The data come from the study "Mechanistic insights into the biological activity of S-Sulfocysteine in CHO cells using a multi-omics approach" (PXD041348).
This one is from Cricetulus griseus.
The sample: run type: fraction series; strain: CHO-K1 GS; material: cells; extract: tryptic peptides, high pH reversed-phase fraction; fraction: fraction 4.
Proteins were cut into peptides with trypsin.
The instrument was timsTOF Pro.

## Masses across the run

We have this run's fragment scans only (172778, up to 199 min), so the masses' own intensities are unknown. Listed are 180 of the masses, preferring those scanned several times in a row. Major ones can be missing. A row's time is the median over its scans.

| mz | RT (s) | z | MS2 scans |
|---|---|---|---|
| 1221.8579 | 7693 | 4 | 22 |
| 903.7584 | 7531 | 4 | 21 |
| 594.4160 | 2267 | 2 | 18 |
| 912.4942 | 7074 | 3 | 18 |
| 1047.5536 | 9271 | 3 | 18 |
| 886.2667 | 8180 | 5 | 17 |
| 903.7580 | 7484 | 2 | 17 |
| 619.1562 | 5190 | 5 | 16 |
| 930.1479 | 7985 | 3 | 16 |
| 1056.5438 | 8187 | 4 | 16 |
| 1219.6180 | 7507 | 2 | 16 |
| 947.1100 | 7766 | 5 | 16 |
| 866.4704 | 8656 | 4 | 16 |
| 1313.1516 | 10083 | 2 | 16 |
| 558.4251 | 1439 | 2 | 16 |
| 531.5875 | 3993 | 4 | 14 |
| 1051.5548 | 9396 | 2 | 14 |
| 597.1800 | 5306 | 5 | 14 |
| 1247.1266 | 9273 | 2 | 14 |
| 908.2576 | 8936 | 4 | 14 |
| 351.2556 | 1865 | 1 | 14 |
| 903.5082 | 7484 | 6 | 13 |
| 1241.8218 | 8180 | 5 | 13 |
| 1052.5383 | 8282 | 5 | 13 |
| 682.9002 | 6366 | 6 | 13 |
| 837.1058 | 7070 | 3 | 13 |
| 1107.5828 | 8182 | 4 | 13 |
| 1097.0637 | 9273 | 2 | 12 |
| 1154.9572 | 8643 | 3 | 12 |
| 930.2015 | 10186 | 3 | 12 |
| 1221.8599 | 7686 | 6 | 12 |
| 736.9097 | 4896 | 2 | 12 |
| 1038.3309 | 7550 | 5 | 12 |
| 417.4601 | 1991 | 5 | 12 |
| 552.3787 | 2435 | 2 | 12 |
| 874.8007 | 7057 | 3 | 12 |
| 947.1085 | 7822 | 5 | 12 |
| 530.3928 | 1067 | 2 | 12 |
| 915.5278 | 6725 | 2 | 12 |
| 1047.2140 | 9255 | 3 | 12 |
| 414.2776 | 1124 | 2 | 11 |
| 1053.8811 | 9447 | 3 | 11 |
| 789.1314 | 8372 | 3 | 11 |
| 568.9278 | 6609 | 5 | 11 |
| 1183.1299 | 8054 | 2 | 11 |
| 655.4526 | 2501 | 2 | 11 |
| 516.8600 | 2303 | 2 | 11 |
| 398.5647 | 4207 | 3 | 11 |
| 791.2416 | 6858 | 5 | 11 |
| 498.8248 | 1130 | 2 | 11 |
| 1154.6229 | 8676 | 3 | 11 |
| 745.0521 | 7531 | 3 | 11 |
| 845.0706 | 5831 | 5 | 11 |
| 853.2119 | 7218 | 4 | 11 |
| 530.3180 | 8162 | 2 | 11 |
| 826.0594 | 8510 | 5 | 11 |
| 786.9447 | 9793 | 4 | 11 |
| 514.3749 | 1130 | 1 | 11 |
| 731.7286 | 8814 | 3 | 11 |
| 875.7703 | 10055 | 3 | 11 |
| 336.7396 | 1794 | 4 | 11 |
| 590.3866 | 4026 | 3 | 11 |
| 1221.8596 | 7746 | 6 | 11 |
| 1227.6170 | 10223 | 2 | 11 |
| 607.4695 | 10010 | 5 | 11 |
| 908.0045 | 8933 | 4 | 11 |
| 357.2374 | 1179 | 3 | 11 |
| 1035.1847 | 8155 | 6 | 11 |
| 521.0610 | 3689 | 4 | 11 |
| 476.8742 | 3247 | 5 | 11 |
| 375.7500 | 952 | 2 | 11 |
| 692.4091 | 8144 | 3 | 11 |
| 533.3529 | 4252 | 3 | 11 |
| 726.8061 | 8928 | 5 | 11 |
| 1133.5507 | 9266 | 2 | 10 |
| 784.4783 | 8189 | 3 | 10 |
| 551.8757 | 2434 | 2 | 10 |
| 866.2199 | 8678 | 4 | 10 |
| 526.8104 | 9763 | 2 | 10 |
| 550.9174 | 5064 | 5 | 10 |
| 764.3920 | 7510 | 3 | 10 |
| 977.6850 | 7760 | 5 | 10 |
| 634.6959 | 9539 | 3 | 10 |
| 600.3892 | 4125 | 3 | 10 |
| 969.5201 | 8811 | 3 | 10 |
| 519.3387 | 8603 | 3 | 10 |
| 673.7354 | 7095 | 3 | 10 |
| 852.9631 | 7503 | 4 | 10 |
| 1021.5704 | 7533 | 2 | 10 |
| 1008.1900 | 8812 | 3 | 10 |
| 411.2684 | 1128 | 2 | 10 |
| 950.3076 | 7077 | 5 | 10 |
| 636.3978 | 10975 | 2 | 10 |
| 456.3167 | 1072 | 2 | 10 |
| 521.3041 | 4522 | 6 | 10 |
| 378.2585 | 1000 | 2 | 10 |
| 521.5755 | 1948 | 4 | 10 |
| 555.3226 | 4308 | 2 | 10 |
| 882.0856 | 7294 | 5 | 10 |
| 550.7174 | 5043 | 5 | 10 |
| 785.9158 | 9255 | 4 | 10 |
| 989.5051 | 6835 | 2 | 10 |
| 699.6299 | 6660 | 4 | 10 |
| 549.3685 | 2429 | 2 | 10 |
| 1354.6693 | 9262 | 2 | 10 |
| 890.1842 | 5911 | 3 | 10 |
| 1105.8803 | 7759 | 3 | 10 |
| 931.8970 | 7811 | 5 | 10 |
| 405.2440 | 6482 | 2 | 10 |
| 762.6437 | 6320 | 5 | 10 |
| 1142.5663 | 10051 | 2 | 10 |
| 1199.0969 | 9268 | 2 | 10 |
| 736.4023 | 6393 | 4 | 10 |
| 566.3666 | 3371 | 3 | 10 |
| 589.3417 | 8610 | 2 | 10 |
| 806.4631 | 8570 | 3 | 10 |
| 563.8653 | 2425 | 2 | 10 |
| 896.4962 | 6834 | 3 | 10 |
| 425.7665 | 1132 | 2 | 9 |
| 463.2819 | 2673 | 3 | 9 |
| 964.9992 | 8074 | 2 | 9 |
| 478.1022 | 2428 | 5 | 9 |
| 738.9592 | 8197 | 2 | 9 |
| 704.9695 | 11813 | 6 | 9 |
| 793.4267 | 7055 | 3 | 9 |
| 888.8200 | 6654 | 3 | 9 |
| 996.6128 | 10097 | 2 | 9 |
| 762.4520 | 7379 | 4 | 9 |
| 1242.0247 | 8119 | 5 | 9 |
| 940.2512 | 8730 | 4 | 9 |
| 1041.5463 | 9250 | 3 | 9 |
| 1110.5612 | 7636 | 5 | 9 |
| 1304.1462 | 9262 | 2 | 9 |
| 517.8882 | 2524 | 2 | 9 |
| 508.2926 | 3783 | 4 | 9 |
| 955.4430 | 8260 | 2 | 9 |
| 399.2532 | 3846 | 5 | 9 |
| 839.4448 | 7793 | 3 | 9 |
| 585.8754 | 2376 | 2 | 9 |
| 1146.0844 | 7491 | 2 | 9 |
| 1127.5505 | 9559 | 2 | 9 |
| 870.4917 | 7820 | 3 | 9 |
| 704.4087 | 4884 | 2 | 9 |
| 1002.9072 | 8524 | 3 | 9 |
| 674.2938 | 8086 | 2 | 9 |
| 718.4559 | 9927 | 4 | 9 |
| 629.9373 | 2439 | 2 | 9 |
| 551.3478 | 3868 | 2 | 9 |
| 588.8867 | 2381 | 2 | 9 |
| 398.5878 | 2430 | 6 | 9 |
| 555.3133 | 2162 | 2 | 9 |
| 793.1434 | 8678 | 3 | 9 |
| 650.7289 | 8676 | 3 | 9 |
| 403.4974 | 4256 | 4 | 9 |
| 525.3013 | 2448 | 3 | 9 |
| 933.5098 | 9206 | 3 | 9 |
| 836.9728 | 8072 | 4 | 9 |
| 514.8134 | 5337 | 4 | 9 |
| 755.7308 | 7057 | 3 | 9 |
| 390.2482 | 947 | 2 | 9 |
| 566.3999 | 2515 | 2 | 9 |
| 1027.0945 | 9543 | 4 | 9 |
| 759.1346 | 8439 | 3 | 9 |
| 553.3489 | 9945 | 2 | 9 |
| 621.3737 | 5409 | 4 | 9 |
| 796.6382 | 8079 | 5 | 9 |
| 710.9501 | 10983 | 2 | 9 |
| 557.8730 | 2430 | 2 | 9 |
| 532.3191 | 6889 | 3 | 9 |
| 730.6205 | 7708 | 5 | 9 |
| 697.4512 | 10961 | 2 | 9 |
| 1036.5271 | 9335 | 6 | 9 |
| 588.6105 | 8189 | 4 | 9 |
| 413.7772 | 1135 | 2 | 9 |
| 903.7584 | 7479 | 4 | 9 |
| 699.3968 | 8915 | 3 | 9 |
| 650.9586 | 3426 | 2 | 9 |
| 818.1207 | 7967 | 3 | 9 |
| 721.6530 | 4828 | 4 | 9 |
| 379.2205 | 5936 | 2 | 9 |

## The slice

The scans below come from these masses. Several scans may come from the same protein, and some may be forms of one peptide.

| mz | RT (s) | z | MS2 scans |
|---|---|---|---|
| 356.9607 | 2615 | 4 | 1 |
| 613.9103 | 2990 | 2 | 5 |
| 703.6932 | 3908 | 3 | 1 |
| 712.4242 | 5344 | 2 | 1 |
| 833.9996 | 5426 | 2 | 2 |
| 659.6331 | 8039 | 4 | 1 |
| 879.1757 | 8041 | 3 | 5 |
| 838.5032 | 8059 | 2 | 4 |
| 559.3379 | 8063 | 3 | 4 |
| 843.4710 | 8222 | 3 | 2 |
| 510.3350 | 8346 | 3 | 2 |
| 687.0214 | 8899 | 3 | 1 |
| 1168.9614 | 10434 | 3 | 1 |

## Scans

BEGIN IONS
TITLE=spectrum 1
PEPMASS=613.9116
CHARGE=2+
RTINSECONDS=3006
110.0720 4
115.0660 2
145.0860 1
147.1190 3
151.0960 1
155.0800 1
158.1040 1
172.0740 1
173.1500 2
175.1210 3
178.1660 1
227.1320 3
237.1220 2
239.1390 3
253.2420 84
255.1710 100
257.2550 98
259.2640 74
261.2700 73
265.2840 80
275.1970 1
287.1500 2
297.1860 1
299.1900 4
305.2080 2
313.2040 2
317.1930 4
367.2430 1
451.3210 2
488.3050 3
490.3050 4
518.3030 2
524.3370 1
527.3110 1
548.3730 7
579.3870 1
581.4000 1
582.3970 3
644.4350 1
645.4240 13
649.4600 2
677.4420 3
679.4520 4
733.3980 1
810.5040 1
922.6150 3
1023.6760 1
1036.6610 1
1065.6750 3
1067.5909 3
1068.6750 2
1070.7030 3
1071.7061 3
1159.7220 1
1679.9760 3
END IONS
Assigned peaks: 451.3210: y(1); 548.3730: y(2); 645.4240: y(3); 1071.7061: y(7); 582.3970: b(5); 679.4520: b(6)
Best hit: [Acetyl]-ISLIIPPK[TMTpro] (0.90)

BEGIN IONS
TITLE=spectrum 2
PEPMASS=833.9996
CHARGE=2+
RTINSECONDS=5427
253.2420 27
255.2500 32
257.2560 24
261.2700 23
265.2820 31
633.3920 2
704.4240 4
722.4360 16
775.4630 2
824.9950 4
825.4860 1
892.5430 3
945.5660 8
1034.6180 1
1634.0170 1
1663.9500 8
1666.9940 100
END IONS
Assigned peaks: 722.4360: y(4); 892.5430: y(6); 1034.6180: y(8); 633.3920: b(3); 704.4240: b(4); 775.4630: b(5); 945.5660: b(7); 824.9950: prec-H2O++; 825.4860: prec-NH3++; 1666.9940: prec
Best hit: [TMTpro]-TNLAAGIPSSK[TMTpro] (0.90)

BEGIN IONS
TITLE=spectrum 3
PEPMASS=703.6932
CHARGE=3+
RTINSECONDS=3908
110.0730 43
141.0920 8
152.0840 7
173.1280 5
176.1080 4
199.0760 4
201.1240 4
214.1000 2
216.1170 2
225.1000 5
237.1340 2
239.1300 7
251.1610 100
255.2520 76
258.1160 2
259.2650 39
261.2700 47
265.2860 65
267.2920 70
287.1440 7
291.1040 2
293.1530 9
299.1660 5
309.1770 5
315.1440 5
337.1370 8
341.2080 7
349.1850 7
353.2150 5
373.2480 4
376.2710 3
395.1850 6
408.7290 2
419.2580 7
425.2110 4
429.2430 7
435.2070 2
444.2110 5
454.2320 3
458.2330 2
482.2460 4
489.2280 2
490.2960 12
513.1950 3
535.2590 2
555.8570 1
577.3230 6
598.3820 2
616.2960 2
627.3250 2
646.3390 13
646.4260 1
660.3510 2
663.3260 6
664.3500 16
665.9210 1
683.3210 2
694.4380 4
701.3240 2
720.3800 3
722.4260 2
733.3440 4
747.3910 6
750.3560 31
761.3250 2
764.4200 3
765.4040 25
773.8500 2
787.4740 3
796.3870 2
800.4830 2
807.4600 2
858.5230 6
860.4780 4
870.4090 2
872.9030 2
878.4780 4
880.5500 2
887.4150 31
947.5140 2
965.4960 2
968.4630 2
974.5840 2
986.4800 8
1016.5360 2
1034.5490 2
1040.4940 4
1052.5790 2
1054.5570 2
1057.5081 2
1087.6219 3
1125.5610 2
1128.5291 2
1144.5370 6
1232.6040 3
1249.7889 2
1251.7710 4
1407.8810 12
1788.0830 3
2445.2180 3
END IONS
Assigned peaks: 535.2590: y(4); 663.3260: y(5); 750.3560: y(6); 887.4150: y(7); 444.2110: y(7)++; 986.4800: y(8); 1057.5081: y(9); 1144.5370: y(10); 616.2960: y(11)++; 419.2580: b(1); 490.2960: b(2); 577.3230: b(3); 664.3500: b(4); 765.4040: b(5); 878.4780: b(6); 733.3440: y(6)-NH3; 435.2070: y(7)-H2O++; 968.4630: y(8)-H2O; 1040.4940: y(9)-NH3; 646.3390: b(4)-H2O; 747.3910: b(5)-H2O; 860.4780: b(6)-H2O; 947.5140: b(7)-H2O; 1034.5490: b(8)-H2O; 110.0730: immonium H
Best hit: [TMTpro]-NASSTLSSAVHSQC[Carbamidomethyl]VTR (0.99)

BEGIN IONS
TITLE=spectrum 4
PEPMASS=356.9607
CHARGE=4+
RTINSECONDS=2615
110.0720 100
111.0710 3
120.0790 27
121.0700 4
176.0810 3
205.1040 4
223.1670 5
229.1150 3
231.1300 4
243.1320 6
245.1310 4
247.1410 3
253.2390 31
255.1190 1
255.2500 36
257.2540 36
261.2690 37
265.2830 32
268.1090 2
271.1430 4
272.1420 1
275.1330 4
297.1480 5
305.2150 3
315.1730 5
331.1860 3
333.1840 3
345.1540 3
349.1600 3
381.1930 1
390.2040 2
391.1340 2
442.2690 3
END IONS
Assigned peaks: -
Best hit: unknown

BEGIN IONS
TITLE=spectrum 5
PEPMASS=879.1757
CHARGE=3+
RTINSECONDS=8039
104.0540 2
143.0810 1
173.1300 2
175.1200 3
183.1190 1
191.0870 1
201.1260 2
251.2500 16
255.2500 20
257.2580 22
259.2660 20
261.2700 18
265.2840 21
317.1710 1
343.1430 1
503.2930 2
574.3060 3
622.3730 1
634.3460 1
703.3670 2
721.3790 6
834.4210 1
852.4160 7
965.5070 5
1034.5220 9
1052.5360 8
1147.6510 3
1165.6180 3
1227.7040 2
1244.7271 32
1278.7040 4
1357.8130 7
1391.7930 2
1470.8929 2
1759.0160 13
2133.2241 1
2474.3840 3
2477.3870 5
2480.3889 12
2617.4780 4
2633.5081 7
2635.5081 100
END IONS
Assigned peaks: 175.1200: y(1); 503.2930: y(4); 1244.7271: y(8); 1357.8130: y(9); 1470.8929: y(10); 634.3460: b(4); 721.3790: b(5); 852.4160: b(6); 965.5070: b(7); 1052.5360: b(8); 1165.6180: b(9); 1278.7040: b(10); 1391.7930: b(11); 2133.2241: b(15); 1227.7040: y(8)-NH3; 703.3670: b(5)-H2O; 1034.5220: b(8)-H2O; 2635.5081: prec; 104.0540: immonium M
Best hit: [TMTpro]-GNGTSMISLIIPPK[TMTpro]DQISR (0.99)

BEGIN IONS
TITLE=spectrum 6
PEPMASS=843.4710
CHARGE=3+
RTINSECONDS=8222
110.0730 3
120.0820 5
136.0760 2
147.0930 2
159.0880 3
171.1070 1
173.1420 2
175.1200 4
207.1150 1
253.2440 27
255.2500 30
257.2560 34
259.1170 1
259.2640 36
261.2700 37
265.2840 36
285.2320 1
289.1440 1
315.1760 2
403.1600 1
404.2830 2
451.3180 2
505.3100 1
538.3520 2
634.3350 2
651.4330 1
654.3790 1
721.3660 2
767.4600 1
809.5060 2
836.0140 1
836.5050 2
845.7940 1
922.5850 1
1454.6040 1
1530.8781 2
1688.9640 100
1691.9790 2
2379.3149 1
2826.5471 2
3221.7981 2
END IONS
Assigned peaks: -
Best hit: unidentified

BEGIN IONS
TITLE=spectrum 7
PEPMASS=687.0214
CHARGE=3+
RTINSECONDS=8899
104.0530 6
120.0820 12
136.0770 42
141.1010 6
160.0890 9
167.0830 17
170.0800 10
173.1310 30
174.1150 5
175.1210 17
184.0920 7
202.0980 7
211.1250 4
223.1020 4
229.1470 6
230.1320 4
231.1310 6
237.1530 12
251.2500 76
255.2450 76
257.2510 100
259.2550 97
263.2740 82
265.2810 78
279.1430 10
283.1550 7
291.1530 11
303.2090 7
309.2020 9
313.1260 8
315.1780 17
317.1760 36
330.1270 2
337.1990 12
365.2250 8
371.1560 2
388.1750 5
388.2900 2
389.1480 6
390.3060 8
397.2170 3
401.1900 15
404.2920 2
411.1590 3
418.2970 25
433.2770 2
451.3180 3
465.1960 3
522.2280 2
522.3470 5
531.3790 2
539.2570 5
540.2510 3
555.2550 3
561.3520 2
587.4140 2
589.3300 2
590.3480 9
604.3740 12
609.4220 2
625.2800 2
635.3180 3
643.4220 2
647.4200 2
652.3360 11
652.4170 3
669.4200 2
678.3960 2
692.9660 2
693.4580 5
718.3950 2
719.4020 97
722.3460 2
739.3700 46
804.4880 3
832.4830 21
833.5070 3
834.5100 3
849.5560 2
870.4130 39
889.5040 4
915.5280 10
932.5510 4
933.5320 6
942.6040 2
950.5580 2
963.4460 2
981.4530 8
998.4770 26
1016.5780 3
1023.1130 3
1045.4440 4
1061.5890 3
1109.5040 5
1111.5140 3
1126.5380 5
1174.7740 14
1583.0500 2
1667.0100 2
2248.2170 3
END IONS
Assigned peaks: 175.1210: y(1); 539.2570: y(4); 652.3360: y(5); 739.3700: y(6); 870.4130: y(7); 998.4770: y(8); 1126.5380: y(9); 418.2970: b(1); 604.3740: b(2); 719.4020: b(3); 832.4830: b(4); 933.5320: b(5); 1061.5890: b(6); 522.2280: y(4)-NH3; 635.3180: y(5)-NH3; 722.3460: y(6)-NH3; 981.4530: y(8)-NH3; 1109.5040: y(9)-NH3; 555.2550: y(9)-NH3++; 915.5280: b(5)-H2O; 390.3060: a(1); 804.4880: a(4); 104.0530: immonium M; 136.0770: immonium Y
Best hit: [TMTpro]-IWDLTQQMSLNSYR (0.99)

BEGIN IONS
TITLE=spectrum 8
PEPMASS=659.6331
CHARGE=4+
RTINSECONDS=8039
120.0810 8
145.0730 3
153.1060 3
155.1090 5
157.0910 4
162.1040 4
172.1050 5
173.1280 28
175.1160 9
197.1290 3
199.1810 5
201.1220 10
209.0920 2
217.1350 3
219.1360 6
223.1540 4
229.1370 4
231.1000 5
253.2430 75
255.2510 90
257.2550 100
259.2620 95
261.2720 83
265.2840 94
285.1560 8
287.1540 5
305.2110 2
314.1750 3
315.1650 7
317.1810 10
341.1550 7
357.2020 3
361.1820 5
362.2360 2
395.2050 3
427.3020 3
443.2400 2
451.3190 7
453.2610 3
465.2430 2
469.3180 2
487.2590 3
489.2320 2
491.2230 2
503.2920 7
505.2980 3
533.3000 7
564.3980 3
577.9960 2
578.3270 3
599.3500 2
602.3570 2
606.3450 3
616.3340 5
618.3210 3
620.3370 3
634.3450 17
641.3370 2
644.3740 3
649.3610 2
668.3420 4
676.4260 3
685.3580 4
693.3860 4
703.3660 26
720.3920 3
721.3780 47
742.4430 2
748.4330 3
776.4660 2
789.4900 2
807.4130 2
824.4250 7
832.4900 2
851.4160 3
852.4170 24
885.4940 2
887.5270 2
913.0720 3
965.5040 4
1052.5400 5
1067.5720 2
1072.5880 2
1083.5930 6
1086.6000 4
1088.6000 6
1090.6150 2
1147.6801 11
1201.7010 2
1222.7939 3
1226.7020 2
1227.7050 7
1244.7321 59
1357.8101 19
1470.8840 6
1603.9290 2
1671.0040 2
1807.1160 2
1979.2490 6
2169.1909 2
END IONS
The same neutral mass as scan 5, in a different charge state and at about the same time. The peaks in common include scan 5's b(6), b(7), b(8), y(1), y(4), y(8), y(9) and y(10).
Assigned peaks: 175.1160: y(1); 503.2920: y(4); 618.3210: y(5); 1147.6801: y(7); 1244.7321: y(8); 1357.8101: y(9); 1470.8840: y(10); 1671.0040: y(12); 362.2360: b(1); 533.3000: b(3); 634.3450: b(4); 721.3780: b(5); 852.4170: b(6); 965.5040: b(7); 1052.5400: b(8); 1226.7020: y(8)-H2O; 1227.7050: y(8)-NH3; 616.3340: b(4)-H2O; 703.3660: b(5)-H2O; 505.2980: a(3); 693.3860: a(5); 824.4250: a(6); 742.4430: int PPK[TMTpro]D
Best hit: [TMTpro]-GNGTSMISLIIPPK[TMTpro]DQISR (0.99)

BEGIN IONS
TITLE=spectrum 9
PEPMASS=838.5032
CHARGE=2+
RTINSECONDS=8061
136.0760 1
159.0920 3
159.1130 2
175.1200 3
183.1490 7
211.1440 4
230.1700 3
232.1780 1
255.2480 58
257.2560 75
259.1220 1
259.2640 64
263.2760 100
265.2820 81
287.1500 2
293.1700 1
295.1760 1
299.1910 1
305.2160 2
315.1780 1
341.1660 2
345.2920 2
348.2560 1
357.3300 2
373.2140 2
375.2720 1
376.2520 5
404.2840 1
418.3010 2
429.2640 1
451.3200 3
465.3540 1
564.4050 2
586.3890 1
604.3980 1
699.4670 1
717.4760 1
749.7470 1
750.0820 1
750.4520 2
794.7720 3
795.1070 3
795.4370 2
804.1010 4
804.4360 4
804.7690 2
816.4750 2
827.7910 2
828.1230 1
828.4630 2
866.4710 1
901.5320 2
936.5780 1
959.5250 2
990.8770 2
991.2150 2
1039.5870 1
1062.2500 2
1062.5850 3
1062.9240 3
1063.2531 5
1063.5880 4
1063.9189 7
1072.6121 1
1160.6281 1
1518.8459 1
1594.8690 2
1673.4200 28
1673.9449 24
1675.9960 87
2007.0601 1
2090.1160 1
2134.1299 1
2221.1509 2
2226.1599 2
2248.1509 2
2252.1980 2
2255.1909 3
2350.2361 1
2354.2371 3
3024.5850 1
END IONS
Assigned peaks: 175.1200: y(1); 959.5250: y(9); 1072.6121: y(10); 418.3010: b(1); 604.3980: b(3); 717.4760: b(4); 586.3890: b(3)-H2O; 699.4670: b(4)-H2O; 1675.9960: prec; 305.2160: cleaved tag
Best hit: [TMTpro]-LSVLGAITSVQQR (0.90)

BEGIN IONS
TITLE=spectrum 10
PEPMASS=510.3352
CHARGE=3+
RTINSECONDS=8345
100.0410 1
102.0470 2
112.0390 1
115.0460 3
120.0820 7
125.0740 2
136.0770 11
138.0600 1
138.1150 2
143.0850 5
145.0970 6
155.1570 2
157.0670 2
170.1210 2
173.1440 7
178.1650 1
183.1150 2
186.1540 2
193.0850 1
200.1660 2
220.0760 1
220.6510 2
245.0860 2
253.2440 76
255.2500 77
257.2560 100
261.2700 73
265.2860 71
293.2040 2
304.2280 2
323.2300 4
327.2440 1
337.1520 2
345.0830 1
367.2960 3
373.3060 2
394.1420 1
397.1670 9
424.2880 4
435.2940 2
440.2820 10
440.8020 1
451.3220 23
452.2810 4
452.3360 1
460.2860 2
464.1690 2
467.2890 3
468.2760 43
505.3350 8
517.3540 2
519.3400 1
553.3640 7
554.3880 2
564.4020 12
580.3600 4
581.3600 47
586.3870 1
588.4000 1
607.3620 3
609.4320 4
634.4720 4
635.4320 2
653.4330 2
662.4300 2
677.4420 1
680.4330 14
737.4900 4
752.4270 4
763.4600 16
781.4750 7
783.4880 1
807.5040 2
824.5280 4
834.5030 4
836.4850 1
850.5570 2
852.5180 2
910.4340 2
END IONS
Assigned peaks: 451.3220: y(1); 564.4020: y(2); 468.2760: b(1); 581.3600: b(2); 680.4330: b(3); 781.4750: b(4); 852.5180: b(5); 763.4600: b(4)-H2O; 834.5030: b(5)-H2O; 440.2820: a(1); 553.3640: a(2); 136.0770: immonium Y
Best hit: [TMTpro]-YLVTALIK[TMTpro] (0.99)

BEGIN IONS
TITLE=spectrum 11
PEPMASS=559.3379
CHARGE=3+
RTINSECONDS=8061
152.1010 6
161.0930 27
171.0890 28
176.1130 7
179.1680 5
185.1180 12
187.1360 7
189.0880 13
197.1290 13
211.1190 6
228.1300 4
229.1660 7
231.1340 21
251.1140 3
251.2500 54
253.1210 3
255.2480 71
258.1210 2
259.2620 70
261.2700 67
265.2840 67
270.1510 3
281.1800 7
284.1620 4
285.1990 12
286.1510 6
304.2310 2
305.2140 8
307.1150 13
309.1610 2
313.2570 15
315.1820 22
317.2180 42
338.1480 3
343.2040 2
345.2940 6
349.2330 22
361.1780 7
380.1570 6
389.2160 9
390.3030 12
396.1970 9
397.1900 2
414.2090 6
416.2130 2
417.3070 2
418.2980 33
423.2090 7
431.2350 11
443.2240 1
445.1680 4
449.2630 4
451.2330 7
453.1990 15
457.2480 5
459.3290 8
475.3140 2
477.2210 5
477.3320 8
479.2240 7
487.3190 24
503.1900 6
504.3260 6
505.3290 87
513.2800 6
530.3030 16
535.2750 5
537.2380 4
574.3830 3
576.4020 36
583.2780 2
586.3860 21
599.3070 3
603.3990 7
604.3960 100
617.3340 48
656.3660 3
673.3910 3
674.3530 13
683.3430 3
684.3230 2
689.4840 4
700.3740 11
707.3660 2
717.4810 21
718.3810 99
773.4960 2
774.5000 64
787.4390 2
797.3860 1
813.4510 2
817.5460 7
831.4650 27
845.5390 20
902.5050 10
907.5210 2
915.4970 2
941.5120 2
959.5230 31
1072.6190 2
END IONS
The same neutral mass as scan 9, at another charge and at about the same time. Recurring here: that scan's b(1), b(3), b(4) and y(9).
Assigned peaks: 431.2350: y(3); 530.3030: y(4); 617.3340: y(5); 718.3810: y(6); 831.4650: y(7); 902.5050: y(8); 959.5230: y(9); 418.2980: b(1); 505.3290: b(2); 604.3960: b(3); 717.4810: b(4); 774.5000: b(5); 845.5390: b(6); 286.1510: y(2)-NH3; 414.2090: y(3)-NH3; 513.2800: y(4)-NH3; 700.3740: y(6)-H2O; 813.4510: y(7)-H2O; 941.5120: y(9)-H2O; 487.3190: b(2)-H2O; 586.3860: b(3)-H2O; 390.3030: a(1); 477.3320: a(2); 576.4020: a(3); 689.4840: a(4); 817.5460: a(6); 161.0930: int TS-CO; 189.0880: int TS; 416.2130: int TSVQ; 443.2240: int SVQQ; 305.2140: cleaved tag
Best hit: [TMTpro]-LSVLGAITSVQQR (0.99)

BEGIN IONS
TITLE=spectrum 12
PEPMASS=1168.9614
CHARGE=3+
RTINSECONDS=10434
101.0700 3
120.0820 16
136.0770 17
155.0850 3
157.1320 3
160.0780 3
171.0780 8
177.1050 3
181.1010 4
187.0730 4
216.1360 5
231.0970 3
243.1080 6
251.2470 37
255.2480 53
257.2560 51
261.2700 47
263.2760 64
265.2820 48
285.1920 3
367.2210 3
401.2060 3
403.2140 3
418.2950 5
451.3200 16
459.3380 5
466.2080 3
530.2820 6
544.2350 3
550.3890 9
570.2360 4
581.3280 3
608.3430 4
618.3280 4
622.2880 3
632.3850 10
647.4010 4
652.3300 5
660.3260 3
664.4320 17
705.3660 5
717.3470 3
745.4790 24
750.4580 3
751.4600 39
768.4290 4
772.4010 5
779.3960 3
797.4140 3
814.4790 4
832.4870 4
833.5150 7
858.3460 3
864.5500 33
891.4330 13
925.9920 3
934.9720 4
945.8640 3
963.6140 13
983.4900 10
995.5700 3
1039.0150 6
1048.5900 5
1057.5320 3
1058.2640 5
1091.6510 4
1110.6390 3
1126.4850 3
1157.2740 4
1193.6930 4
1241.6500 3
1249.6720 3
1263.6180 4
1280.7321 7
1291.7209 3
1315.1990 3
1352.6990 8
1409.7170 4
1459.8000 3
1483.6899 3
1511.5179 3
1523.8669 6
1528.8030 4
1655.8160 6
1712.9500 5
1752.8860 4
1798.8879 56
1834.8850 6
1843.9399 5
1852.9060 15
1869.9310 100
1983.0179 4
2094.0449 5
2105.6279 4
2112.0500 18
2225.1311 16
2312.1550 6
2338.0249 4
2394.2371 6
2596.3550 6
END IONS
Assigned peaks: 451.3200: y(1); 550.3890: y(2); 664.4320: y(3); 751.4600: y(4); 864.5500: y(5); 963.6140: y(6); 1193.6930: y(8); 1280.7321: y(9); 1048.5900: y(16)++; 418.2950: b(1); 632.3850: b(3); 745.4790: b(4); 995.5700: b(6); 1352.6990: b(10); 1409.7170: b(11); 1798.8879: b(14); 1869.9310: b(15); 1983.0179: b(16); 2112.0500: b(17); 2225.1311: b(18); 2312.1550: b(19); 647.4010: y(3)-NH3; 1852.9060: b(15)-NH3; 2094.0449: b(17)-H2O; 231.0970: int TE; 243.1080: int NQ; 101.0700: immonium Q; 120.0820: immonium F; 136.0770: immonium Y
Best hit: [TMTpro]-LVDISYGGENGFNQAIELSTEVLSNVK[TMTpro] (0.99)

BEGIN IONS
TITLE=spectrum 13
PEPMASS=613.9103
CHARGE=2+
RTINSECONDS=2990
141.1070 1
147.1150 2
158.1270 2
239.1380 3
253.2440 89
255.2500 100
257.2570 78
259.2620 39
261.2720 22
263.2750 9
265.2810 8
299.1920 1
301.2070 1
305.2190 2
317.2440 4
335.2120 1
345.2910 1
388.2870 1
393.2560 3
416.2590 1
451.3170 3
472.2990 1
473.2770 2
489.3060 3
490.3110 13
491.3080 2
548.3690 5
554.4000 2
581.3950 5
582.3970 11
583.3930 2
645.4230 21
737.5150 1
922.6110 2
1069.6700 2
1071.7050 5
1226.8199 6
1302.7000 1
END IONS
Same precursor as scan 1 and at about the same time. Recurring here: scan 1's y(1), y(2), y(3) and y(7).
Assigned peaks: 451.3170: y(1); 548.3690: y(2); 645.4230: y(3); 1071.7050: y(7)
Best hit: [Acetyl]-ISLIIPPK[TMTpro] (0.90)

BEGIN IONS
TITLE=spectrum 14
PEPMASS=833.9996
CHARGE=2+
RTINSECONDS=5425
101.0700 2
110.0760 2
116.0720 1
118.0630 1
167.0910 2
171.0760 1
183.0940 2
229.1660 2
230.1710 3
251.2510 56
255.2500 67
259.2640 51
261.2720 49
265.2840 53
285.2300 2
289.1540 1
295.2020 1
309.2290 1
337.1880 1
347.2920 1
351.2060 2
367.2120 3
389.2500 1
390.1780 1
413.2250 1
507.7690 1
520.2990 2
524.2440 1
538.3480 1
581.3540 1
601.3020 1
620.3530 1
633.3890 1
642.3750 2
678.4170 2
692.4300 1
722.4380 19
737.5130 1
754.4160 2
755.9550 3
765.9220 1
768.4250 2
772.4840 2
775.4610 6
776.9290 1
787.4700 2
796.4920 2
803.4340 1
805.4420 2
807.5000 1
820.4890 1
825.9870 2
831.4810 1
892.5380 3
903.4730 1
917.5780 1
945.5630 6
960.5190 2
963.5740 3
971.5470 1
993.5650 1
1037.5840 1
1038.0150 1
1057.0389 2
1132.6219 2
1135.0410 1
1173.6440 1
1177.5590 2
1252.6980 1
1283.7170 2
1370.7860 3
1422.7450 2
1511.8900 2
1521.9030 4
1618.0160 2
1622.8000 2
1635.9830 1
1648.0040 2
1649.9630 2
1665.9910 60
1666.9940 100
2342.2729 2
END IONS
The same precursor as scan 2 and at about the same time. Recurring here: scan 2's b(3), b(5), b(7), y(4) and y(6).
Assigned peaks: 538.3480: y(2); 722.4380: y(4); 892.5380: y(6); 963.5740: y(7); 520.2990: b(2); 633.3890: b(3); 775.4610: b(5); 945.5630: b(7); 1666.9940: prec
Best hit: [TMTpro]-TNLAAGIPSSK[TMTpro] (0.90)

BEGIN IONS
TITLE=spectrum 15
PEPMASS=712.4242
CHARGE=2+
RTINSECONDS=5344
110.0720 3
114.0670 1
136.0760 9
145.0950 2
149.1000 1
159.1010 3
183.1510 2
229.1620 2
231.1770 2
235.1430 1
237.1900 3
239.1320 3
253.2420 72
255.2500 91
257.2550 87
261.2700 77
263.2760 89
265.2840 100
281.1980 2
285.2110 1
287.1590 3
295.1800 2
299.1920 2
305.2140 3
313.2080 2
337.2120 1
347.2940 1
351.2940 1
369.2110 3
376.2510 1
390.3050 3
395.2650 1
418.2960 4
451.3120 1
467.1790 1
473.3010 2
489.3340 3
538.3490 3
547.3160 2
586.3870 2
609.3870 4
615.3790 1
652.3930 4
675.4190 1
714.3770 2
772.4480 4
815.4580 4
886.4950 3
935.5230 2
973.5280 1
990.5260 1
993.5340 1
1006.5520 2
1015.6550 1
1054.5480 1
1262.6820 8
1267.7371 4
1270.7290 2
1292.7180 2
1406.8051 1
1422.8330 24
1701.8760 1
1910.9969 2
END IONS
Assigned peaks: 451.3120: y(1); 538.3490: y(2); 609.3870: y(3); 772.4480: y(4); 1006.5520: y(6); 418.2960: b(1); 489.3340: b(2); 652.3930: b(3); 815.4580: b(4); 886.4950: b(5); 973.5280: b(6); 390.3050: a(1); 136.0760: immonium Y; 305.2140: cleaved tag
Best hit: [TMTpro]-IAYYASK[TMTpro] (0.90)

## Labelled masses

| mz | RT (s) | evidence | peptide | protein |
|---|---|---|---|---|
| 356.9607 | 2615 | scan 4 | unknown | - |
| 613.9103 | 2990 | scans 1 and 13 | [Acetyl]-ISLIIPPK[TMTpro] | Etf1 |
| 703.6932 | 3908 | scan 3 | [TMTpro]-NASSTLSSAVHSQC[Carbamidomethyl]VTR | Wdr77 |
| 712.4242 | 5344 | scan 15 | [TMTpro]-IAYYASK[TMTpro] | Transmembrane protein 230 (G3H413) |
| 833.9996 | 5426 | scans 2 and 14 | [TMTpro]-TNLAAGIPSSK[TMTpro] | Transmembrane protein 230 (G3H413) |
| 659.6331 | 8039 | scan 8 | [TMTpro]-GNGTSMISLIIPPK[TMTpro]DQISR | Etf1 |
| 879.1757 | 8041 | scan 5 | [TMTpro]-GNGTSMISLIIPPK[TMTpro]DQISR | Etf1 |
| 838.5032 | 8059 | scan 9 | [TMTpro]-LSVLGAITSVQQR | Etf1 |
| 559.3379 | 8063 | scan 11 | [TMTpro]-LSVLGAITSVQQR | Etf1 |
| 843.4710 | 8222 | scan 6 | unknown | - |
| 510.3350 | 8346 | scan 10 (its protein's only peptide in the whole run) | [TMTpro]-YLVTALIK[TMTpro] | Chtf8 (rests on one peptide) |
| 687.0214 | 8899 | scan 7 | [TMTpro]-IWDLTQQMSLNSYR | Wdr77 |
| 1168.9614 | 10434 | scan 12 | [TMTpro]-LVDISYGGENGFNQAIELSTEVLSNVK[TMTpro] | Etf1 |

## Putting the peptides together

- Scans 1, 5, 8, 9, 11, 12 and 13: 4 peptides of Eukaryotic peptide chain release factor subunit 1 (Etf1, A0A9J7FC62). These scans cover residues 29-47, 69-81 and 253-279 of its 437 residues.
- Scans 2, 14 and 15: 2 peptides of Transmembrane protein 230 (I79_005006, G3H413). These scans cover residues 5-15 and 98-104 of its 119 residues.
- Scans 3 and 7: 2 peptides of Methylosome protein WDR77 (Wdr77, A0A9J7JBS8). These scans cover residues 151-164 and 244-260 of its 342 residues.